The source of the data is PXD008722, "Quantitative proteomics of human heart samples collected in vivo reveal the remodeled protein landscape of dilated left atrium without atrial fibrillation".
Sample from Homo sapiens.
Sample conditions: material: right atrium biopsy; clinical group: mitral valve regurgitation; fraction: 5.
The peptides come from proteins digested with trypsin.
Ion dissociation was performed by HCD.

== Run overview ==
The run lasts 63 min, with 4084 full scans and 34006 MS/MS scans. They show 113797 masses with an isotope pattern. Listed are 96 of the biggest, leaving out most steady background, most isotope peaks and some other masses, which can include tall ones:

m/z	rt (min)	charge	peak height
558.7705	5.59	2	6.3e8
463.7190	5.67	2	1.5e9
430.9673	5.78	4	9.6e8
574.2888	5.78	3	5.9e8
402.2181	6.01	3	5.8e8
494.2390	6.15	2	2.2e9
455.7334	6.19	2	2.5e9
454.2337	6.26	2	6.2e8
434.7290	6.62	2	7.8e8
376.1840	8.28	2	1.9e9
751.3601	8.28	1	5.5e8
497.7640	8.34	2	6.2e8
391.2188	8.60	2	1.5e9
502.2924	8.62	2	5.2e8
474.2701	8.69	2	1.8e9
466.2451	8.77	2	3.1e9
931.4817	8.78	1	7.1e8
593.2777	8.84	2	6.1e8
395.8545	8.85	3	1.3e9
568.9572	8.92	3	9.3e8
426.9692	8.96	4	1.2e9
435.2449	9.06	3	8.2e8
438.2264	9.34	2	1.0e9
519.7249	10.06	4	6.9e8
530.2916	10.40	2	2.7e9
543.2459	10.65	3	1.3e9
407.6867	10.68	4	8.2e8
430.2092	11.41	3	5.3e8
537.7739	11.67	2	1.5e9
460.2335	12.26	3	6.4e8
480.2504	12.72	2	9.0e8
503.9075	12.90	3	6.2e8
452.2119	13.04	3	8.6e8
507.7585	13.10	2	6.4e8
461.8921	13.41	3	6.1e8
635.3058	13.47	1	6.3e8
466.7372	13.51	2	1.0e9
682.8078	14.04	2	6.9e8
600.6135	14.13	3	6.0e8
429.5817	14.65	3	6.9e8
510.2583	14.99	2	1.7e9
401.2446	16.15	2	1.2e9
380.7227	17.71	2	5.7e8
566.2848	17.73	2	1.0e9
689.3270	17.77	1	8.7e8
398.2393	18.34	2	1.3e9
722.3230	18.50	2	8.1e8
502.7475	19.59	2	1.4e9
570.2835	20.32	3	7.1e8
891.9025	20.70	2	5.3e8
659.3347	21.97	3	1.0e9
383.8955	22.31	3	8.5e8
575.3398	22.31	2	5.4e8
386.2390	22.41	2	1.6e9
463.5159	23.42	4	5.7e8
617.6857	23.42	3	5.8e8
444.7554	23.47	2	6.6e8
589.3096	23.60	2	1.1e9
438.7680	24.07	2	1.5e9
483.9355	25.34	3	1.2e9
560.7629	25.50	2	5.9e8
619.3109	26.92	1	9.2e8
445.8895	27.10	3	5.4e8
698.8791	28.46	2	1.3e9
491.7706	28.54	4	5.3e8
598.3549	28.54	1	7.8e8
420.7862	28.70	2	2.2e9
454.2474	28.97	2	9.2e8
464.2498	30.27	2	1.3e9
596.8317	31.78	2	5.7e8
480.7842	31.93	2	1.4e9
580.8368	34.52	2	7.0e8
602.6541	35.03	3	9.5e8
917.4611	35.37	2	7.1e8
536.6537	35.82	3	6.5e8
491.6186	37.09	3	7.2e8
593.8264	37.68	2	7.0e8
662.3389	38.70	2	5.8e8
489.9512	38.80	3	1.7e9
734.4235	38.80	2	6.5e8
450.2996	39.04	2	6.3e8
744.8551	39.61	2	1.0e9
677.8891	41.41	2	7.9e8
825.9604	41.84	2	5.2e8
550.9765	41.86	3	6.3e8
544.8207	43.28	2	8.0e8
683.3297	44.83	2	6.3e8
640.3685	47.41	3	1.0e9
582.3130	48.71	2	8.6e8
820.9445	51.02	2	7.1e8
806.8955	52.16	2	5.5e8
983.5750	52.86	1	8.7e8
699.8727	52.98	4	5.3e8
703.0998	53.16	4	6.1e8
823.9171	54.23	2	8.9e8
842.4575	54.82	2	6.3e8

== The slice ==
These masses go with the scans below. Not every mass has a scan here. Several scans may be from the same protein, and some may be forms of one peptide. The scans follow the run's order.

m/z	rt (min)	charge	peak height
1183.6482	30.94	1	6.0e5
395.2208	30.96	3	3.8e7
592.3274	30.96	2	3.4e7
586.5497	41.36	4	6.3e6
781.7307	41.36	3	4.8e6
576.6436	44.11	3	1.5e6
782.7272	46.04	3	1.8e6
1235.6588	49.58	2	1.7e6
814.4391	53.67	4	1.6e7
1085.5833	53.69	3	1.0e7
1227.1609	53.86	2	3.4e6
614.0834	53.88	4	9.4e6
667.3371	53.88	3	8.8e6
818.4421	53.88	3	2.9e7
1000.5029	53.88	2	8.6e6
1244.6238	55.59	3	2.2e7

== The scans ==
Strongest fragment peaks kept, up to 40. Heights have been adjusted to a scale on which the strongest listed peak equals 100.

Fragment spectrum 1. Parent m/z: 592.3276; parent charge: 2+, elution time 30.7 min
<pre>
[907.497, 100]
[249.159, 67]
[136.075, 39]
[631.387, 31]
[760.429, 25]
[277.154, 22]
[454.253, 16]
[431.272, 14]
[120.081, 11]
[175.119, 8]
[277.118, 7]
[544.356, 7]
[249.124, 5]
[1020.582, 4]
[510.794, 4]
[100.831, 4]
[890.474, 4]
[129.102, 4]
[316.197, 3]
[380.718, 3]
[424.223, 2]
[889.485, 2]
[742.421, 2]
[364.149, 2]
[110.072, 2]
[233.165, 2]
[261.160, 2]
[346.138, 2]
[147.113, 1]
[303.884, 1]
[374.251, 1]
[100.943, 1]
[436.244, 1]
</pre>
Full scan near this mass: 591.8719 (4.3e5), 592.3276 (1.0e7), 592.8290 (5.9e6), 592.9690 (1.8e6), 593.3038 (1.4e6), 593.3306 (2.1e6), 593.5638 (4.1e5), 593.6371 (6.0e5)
Annotated peaks:
175.119 y(1) +R
374.251 y(3) +AK
431.272 y(4) +G
544.356 y(5) +I
631.387 y(6) +S
316.197 y(6)^2
760.429 y(7) +E
380.718 y(7)^2
907.497 y(8) +F
454.253 y(8)^2
1020.582 y(9) +I
510.794 y(9)^2
277.154 b(2) +YI
424.223 b(3) +F
742.421 y(7)-18
889.485 y(8)-18
890.474 y(8)-17
249.159 a(2)
233.165 internal-IF-28
249.124 internal-FE-28
261.160 internal-IF
277.118 internal-FE
346.138 internal-FES-18
364.149 internal-FES
120.081 imm. F
136.075 imm. Y
Proposed peptide: YIFESIGAKR (0.99)

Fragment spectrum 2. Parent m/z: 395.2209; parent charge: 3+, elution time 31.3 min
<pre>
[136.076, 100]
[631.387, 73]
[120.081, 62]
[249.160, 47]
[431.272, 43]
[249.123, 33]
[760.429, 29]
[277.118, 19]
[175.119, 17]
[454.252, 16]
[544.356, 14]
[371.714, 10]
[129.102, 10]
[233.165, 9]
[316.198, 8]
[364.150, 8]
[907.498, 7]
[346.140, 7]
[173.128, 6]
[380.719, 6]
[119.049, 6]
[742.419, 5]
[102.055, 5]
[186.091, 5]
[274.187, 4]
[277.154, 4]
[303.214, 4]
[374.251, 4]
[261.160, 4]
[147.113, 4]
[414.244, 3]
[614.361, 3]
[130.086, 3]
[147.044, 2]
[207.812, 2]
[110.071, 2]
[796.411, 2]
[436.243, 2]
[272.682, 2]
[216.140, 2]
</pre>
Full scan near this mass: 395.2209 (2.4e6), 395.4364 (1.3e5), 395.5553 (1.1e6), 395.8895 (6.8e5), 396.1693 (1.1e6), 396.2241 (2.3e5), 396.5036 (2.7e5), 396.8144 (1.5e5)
Same neutral mass as scan 1, in a different charge state. Recurring here: scan 1's y(4), y(5), y(6), y(6)^2, y(7), y(7)^2, y(8) and y(8)^2.
Annotated peaks:
175.119 y(1) +R
303.214 y(2) +K
374.251 y(3) +A
431.272 y(4) +G
216.140 y(4)^2
544.356 y(5) +I
272.682 y(5)^2
631.387 y(6) +S
316.198 y(6)^2
760.429 y(7) +E
380.719 y(7)^2
907.498 y(8) +F
454.252 y(8)^2
277.154 b(2) +YI
414.244 y(4)-17
614.361 y(6)-17
742.419 y(7)-18
371.714 y(7)-18^2
249.160 a(2)
233.165 internal-IF-28
249.123 internal-FE-28
261.160 internal-IF
277.118 internal-FE
346.140 internal-FES-18
364.150 internal-FES
102.055 imm. E
120.081 imm. F
136.076 imm. Y
Proposed peptide: YIFESIGAKR (0.99)

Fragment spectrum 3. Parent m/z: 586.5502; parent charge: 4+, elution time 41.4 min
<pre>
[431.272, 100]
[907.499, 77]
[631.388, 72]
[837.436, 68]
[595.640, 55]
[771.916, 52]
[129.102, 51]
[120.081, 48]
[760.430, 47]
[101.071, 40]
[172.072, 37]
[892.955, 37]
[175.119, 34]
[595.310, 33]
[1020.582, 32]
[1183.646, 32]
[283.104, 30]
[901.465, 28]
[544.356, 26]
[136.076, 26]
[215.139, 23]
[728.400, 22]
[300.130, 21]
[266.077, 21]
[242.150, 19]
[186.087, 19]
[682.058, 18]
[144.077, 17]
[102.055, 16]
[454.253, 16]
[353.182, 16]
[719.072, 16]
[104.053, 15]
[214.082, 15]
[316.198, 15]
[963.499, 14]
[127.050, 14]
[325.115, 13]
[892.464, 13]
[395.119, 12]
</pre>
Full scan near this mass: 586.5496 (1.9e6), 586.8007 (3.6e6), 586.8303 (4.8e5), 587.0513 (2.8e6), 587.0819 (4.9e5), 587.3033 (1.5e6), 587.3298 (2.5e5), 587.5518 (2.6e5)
Relative to scan 2, this peptide measures about 1159.53 Da heavier. Recurring here: scan 2's y(1), y(4), y(5), y(6), y(6)^2, y(7), y(8) and y(8)^2.
Annotated peaks:
175.119 y(1) +R
431.272 y(4) +GAK
544.356 y(5) +I
631.388 y(6) +S
316.198 y(6)^2
760.430 y(7) +E
907.499 y(8) +F
454.253 y(8)^2
1020.582 y(9) +I
1183.646 y(10) +Y
728.400 y(13)^2 +GSK
771.916 y(14)^2 +S
837.436 y(15)^2 +M
901.465 y(16)^2 +Q
172.072 b(2) +NG
300.130 b(3) +Q
892.464 y(16)-18^2
892.955 y(16)-17^2
283.104 b(3)-17
144.077 a(2)
186.087 internal-GQ
242.150 internal-IQ
101.071 imm. Q
102.055 imm. E
104.053 imm. M
120.081 imm. F
136.076 imm. Y
Proposed peptide: NGQEIQMSGSKYIFESIGAKR (0.99)

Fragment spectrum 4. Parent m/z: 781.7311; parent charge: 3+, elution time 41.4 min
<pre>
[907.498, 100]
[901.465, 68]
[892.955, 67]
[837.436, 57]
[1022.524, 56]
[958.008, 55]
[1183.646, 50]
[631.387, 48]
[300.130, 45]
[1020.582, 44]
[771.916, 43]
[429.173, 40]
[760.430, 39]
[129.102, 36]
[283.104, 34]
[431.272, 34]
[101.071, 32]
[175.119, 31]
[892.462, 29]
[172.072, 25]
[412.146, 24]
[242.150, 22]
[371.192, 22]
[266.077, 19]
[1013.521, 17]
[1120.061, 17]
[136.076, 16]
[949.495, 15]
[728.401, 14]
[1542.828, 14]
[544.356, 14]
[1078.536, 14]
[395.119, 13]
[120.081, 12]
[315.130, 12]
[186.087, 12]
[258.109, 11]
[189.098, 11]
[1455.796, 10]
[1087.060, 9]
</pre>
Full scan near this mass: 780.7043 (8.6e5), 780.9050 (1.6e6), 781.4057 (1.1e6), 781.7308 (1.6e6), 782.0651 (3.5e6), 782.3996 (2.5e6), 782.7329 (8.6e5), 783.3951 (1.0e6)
Same neutral mass as scan 3, in a different charge state and at about the same time. Shared peaks include that scan's y(7), y(8), y(9), y(10), y(13)^2, y(14)^2, y(15)^2 and y(16)^2.
Annotated peaks:
175.119 y(1) +R
431.272 y(4) +GAK
544.356 y(5) +I
631.387 y(6) +S
760.430 y(7) +E
907.498 y(8) +F
1020.582 y(9) +I
1183.646 y(10) +Y
1455.796 y(13) +GSK
728.401 y(13)^2
1542.828 y(14) +S
771.916 y(14)^2
837.436 y(15)^2 +M
901.465 y(16)^2 +Q
958.008 y(17)^2 +I
1022.524 y(18)^2 +E
172.072 b(2) +NG
300.130 b(3) +Q
429.173 b(4) +E
892.462 y(16)-18^2
892.955 y(16)-17^2
949.495 y(17)-17^2
1013.521 y(18)-18^2
283.104 b(3)-17
412.146 b(4)-17
186.087 internal-GQ
242.150 internal-IQ
258.109 internal-QE
315.130 internal-GQE
371.192 internal-QEI
101.071 imm. Q
120.081 imm. F
136.076 imm. Y
Proposed peptide: NGQEIQMSGSKYIFESIGAKR (0.99)

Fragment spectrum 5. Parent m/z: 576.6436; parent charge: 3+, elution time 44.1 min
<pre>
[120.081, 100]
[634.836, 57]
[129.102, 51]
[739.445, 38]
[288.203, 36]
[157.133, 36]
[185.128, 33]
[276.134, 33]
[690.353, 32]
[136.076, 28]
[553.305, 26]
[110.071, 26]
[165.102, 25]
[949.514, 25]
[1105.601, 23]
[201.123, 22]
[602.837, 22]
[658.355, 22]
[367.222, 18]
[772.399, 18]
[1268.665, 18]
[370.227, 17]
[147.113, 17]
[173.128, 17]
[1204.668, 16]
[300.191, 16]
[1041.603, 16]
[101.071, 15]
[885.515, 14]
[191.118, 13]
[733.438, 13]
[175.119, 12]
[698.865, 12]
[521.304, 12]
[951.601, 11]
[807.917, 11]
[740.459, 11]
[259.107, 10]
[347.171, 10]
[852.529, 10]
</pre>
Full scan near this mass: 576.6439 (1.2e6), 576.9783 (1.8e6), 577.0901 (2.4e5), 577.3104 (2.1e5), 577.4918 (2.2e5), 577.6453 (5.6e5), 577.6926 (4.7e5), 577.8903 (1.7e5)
Annotated peaks:
147.113 y(1) +K
733.438 y(6)
367.222 y(6)^2
949.514 y(8) +TD
1105.601 y(10) +GV
553.305 y(10)^2
1268.665 y(11) +Y
634.836 y(11)^2
698.865 y(12)^2 +Q
772.399 y(13)^2 +F
807.917 y(14)^2 +A
185.128 b(2) +IA
129.102 y(1)-18
885.515 y(8)-64
1041.603 y(10)-64
521.304 y(10)-64^2
1204.668 y(11)-64
602.837 y(11)-64^2
690.353 y(12)-17^2
157.133 a(2)
173.128 internal-VT-28
201.123 internal-VT
276.134 internal-FQ
347.171 internal-AFQ
101.071 imm. Q
120.081 imm. F
136.076 imm. Y
Proposed peptide: IAFQYGVTDLRGM(ox)LK (0.99)

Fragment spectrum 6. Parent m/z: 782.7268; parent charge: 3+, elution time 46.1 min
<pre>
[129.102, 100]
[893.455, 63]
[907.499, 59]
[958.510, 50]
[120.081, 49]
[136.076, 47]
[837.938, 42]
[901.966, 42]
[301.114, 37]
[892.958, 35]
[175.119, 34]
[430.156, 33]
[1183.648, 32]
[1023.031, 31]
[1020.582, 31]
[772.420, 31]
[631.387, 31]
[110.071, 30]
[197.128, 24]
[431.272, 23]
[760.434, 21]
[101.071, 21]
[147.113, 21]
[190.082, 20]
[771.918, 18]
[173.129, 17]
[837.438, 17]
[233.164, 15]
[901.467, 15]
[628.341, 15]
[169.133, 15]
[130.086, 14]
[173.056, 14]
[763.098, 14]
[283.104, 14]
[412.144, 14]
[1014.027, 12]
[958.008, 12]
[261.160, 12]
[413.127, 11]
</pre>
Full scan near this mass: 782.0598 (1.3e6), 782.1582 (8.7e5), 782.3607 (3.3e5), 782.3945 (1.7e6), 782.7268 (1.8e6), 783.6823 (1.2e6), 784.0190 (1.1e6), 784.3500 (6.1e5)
Annotated peaks:
175.119 y(1) +R
431.272 y(4) +GAK
631.387 y(6) +SI
760.434 y(7) +E
907.499 y(8) +F
1020.582 y(9) +I
1183.648 y(10) +Y
771.918 y(14)^2
837.438 y(15)^2 +M
901.467 y(16)^2 +Q
958.008 y(17)^2 +I
173.056 b(2) +N(deam)G
301.114 b(3) +Q
430.156 b(4) +E
892.958 y(16)-17^2
283.104 b(3)-18
412.144 b(4)-18
413.127 b(4)-17
233.164 internal-IF-28
261.160 internal-IF
101.071 imm. Q
120.081 imm. F
136.076 imm. Y
772.420 y(14)^2 iso1
837.938 y(15)^2 iso1
893.455 y(16)-17^2 iso1
901.966 y(16)^2 iso1
958.510 y(17)^2 iso1
Proposed peptide: N(deam)GQEIQMSGSKYIFESIGAKR with an M+2 precursor (0.90)

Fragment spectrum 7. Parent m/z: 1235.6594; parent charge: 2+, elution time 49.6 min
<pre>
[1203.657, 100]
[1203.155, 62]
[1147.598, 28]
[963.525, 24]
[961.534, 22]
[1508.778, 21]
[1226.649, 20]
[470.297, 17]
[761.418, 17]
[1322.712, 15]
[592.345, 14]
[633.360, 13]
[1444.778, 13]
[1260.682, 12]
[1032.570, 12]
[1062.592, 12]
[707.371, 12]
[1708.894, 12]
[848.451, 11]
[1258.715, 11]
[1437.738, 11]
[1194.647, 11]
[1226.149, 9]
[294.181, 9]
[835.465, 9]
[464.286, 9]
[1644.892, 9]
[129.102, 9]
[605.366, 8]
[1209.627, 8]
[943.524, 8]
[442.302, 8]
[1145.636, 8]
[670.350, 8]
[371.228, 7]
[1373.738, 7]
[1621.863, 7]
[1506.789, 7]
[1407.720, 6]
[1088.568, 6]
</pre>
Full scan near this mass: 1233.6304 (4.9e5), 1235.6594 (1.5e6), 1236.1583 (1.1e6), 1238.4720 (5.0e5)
Annotated peaks:
294.181 y(2) +FK
464.286 y(4) +AV
592.345 y(5) +Q
707.371 y(6) +D
835.465 y(7) +K
963.525 y(9) +GA
1062.592 y(10) +V
1209.627 y(11) +M(ox)
1322.712 y(12) +L
1437.738 y(13) +D
1508.778 y(14) +A
1621.863 y(15) +I
1708.894 y(16) +S
371.228 b(3) +KLE
470.297 b(4) +V
633.360 b(5) +Y
761.418 b(6) +Q
848.451 b(7) +S
961.534 b(8) +I
1032.570 b(9) +A
1147.598 b(10) +D
1260.682 b(11) +L
1407.720 b(12) +M(ox)
1506.789 b(13) +V
1088.568 b(20)^2
129.102 y(1)-18
1145.636 y(11)-64
1258.715 y(12)-64
1373.738 y(13)-64
1444.778 y(14)-64
1644.892 y(16)-64
943.524 b(8)-18
442.302 a(4)
605.366 a(5)
1203.155 prec-64^2
1226.149 prec-18^2
1226.649 prec-17^2
1203.657 prec-64^2 iso1
Proposed peptide: KLEVYQSIADLM(ox)VGAKDQAVFK with an M+1 precursor (0.99)

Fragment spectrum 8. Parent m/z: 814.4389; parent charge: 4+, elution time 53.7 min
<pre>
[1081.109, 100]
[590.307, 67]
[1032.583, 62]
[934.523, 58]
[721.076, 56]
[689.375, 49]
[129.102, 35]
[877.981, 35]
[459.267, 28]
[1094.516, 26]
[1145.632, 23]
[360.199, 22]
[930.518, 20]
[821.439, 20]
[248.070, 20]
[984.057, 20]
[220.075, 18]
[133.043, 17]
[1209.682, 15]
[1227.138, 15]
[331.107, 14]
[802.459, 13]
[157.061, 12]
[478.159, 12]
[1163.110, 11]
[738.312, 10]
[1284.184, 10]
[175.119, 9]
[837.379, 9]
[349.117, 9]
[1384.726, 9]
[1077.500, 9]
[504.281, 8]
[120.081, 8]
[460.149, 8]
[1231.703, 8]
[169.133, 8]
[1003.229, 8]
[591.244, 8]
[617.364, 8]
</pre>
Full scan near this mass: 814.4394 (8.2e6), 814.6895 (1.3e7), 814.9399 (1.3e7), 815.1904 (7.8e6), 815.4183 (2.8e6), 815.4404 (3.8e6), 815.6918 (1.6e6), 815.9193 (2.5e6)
Annotated peaks:
175.119 y(1) +R
360.199 y(3) +GQ
459.267 y(4) +V
590.307 y(5) +M
689.375 y(6) +V
802.459 y(7) +L
930.518 y(8) +Q
1384.726 y(12)
821.439 y(14)^2 +TR
877.981 y(15)^2 +I
934.523 y(16)^2 +L
984.057 y(17)^2 +V
1032.583 y(18)^2 +P
1081.109 y(19)^2 +P
721.076 y(19)^3
1145.632 y(20)^2 +E
1209.682 y(21)^2 +K
1003.229 y(26)^3
248.070 b(2) +C(cam)S
349.117 b(3) +T
478.159 b(4) +E
591.244 b(5) +L
738.312 b(6) +F
837.379 b(7) +V
1094.516 b(9) +KE
1163.110 b(20)^2
1227.138 b(21)^2 +Q
331.107 b(3)-18
460.149 b(4)-18
1077.500 b(9)-17
133.043 a(1)
220.075 a(2)
504.281 internal-FVKE
120.081 imm. F
Proposed peptide: C(cam)STELFVKEPPVLITRPLEDQLVMVGQR (0.99)

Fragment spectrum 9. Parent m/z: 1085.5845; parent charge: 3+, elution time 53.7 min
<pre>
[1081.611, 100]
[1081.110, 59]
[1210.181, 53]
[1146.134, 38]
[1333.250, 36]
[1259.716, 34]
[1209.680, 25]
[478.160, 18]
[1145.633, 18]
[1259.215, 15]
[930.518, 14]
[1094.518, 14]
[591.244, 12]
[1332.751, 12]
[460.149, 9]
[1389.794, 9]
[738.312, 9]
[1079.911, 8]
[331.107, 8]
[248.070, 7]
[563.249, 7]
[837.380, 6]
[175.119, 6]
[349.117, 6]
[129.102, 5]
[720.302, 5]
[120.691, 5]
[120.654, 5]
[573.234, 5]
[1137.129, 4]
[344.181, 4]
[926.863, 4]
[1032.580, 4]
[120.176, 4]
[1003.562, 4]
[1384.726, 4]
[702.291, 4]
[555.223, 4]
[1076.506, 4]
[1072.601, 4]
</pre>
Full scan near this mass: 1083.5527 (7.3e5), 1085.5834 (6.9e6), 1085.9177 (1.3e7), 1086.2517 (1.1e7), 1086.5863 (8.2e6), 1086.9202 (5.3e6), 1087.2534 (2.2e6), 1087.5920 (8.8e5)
The same neutral mass as scan 8, in a different charge state and at about the same time. Recurring here: that scan's b(9), y(1), y(8), y(12), y(18)^2, y(19)^2, y(20)^2 and y(21)^2.
Annotated peaks:
175.119 y(1) +R
930.518 y(8)
1384.726 y(12)
1032.580 y(18)^2
1081.110 y(19)^2 +P
1145.633 y(20)^2 +E
1209.680 y(21)^2 +K
1259.215 y(22)^2 +V
1332.751 y(23)^2 +F
248.070 b(2) +C(cam)S
349.117 b(3) +T
478.160 b(4) +E
591.244 b(5) +L
738.312 b(6) +F
837.380 b(7) +V
1094.518 b(9) +KE
1072.601 y(19)-17^2
1137.129 y(20)-17^2
331.107 b(3)-18
460.149 b(4)-18
573.234 b(5)-18
720.302 b(6)-18
1076.506 b(9)-18
563.249 a(5)
1079.911 prec-17^3
344.181 internal-TEL
1081.611 y(19)^2 iso1
1146.134 y(20)^2 iso1
1210.181 y(21)^2 iso1
1259.716 y(22)^2 iso1
1333.250 y(23)^2 iso1
Proposed peptide: C(cam)STELFVKEPPVLITRPLEDQLVMVGQR (0.90)

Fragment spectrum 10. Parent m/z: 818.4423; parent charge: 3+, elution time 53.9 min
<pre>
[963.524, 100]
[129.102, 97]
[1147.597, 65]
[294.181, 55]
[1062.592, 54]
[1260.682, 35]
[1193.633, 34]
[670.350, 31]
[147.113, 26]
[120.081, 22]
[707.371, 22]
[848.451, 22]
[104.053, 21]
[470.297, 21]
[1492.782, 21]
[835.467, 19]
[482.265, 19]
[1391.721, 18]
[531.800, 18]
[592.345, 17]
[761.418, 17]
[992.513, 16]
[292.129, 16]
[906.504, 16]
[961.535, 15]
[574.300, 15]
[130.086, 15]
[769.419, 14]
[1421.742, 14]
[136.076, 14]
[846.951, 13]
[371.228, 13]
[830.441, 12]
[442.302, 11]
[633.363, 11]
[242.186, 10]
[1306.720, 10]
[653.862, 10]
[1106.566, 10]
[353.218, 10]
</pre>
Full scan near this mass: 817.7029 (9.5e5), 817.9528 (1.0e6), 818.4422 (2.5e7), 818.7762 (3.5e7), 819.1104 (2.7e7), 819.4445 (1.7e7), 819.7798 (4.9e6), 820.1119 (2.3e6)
Annotated peaks:
147.113 y(1) +K
294.181 y(2) +F
592.345 y(5) +QAV
707.371 y(6) +D
835.467 y(7) +K
906.504 y(8) +A
963.524 y(9) +G
482.265 y(9)^2
1062.592 y(10) +V
531.800 y(10)^2
1193.633 y(11) +M
1306.720 y(12) +L
653.862 y(12)^2
1421.742 y(13) +D
1492.782 y(14) +A
846.951 y(16)^2 +SI
992.513 y(18)^2 +YQ
1106.566 y(20)^2 +EV
242.186 b(2) +KL
371.228 b(3) +E
470.297 b(4) +V
633.363 b(5) +Y
761.418 b(6) +Q
848.451 b(7) +S
961.535 b(8) +I
1147.597 b(10) +AD
574.300 b(10)^2
1260.682 b(11) +L
1391.721 b(12) +M
129.102 y(1)-18
130.086 y(1)-17
353.218 b(3)-18
830.441 b(7)-18
442.302 a(4)
292.129 internal-YQ
104.053 imm. M
120.081 imm. F
136.076 imm. Y
Proposed peptide: KLEVYQSIADLMVGAKDQAVFK (0.99)

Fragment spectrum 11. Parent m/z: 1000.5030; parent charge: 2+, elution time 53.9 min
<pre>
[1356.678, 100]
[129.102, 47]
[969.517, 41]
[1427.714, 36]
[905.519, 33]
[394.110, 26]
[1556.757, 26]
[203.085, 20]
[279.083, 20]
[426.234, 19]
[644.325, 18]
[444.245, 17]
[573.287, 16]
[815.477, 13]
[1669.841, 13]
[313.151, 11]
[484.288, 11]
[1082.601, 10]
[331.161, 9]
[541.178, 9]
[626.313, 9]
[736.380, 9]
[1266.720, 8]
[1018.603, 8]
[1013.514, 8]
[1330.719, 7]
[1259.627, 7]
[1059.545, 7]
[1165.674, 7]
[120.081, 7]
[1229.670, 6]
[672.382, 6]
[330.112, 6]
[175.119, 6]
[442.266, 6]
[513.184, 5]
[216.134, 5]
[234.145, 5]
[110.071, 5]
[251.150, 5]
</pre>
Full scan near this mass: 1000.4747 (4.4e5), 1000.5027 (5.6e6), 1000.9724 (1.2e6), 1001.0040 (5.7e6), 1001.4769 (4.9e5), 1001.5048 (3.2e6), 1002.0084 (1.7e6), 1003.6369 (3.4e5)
Annotated peaks:
175.119 y(1) +R
815.477 y(6)
1059.545 y(8) +ED
1259.627 y(10) +AE
1356.678 y(11) +P
1427.714 y(12) +A
1556.757 y(13) +E
1669.841 y(14) +L
331.161 b(3) +DSK
444.245 b(4) +L
573.287 b(5) +E
644.325 b(6) +A
313.151 b(3)-18
426.234 b(4)-18
626.313 b(6)-18
216.134 internal-SK
442.266 internal-KLEA
Proposed peptide: DSKLEAPAEEDVWEILR (0.99)
Likely interfering peptide: M(ox)MDFETFLPM(ox)LQHISK, 2+, precursor 1000.47. Ions: y(2) 234.145, b(2) 279.083, b(3) 394.110, y(4) 484.288, b(4) 541.178, y(8) 969.517, y(9) 1082.601, y(10) 1229.670, y(11) 1330.719

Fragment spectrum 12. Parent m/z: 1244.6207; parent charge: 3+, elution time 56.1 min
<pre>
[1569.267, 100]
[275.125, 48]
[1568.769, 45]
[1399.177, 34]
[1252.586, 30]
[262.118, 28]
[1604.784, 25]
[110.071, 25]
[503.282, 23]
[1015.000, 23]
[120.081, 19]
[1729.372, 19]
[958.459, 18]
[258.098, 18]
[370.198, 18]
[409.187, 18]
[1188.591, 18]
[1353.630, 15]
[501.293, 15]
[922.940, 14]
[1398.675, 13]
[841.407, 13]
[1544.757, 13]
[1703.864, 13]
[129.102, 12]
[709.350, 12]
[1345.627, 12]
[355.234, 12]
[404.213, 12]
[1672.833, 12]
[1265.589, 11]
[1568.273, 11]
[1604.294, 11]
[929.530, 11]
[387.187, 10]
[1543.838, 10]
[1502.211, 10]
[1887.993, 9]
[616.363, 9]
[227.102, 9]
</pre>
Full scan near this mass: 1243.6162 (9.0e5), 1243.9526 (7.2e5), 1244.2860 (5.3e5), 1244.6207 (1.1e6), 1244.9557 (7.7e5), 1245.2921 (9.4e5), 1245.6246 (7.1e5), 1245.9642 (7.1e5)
Annotated peaks:
404.213 y(3) +QEK
503.282 y(4) +V
616.363 y(5) +I
929.530 y(8) +AEL
1543.838 y(15)
1703.864 y(16) +C(cam)
1887.993 y(18) +AL
1672.833 y(31)^2
1729.372 y(32)^2 +L
275.125 b(2) +HH
501.293 b(4) +LI
1544.757 b(14)
841.407 b(15)^2 +H
922.940 b(16)^2 +Y
958.459 b(17)^2 +A
1015.000 b(18)^2 +L
1345.627 b(25)^2
1502.211 b(28)^2 +LAE
129.102 y(1)-18
387.187 y(3)-17
370.198 b(3)-18
1398.675 b(12)-18
110.071 imm. H
Proposed peptide: HHLIINEAMLEDAGHYALC(cam)TSGGQALAELIVQEK (0.90)

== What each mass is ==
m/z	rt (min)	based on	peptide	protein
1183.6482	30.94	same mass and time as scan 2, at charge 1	YIFESIGAKR	MYBPC3
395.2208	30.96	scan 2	YIFESIGAKR	MYBPC3
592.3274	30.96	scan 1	YIFESIGAKR	MYBPC3
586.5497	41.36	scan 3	NGQEIQMSGSKYIFESIGAKR	MYBPC3
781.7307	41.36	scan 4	NGQEIQMSGSKYIFESIGAKR	MYBPC3
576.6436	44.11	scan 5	IAFQYGVTDLRGM(ox)LK	MYBPC3
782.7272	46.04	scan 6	N(deam)GQEIQMSGSKYIFESIGAKR with an M+2 precursor	MYBPC3
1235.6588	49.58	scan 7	KLEVYQSIADLM(ox)VGAKDQAVFK with an M+1 precursor	MYBPC3
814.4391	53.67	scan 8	C(cam)STELFVKEPPVLITRPLEDQLVMVGQR	MYBPC3
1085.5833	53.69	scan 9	C(cam)STELFVKEPPVLITRPLEDQLVMVGQR	MYBPC3
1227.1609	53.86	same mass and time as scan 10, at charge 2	KLEVYQSIADLMVGAKDQAVFK	MYBPC3
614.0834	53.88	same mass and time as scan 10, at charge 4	KLEVYQSIADLMVGAKDQAVFK	MYBPC3
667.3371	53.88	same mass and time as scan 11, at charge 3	DSKLEAPAEEDVWEILR	MYBPC3
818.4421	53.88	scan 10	KLEVYQSIADLMVGAKDQAVFK	MYBPC3
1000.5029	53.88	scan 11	DSKLEAPAEEDVWEILR	MYBPC3
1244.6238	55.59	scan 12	HHLIINEAMLEDAGHYALC(cam)TSGGQALAELIVQEK	MYBPC3

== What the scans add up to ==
- Scans 1, 2, 3, 4, 5, 6, 7, 8, 9, 10, 11 and 12: 7 peptides of Myosin-binding protein C, cardiac-type (MYBPC3, Q14896). These scans cover residues 310-326, 336-350, 399-419, 443-470 and 510-565 of its 1274 residues.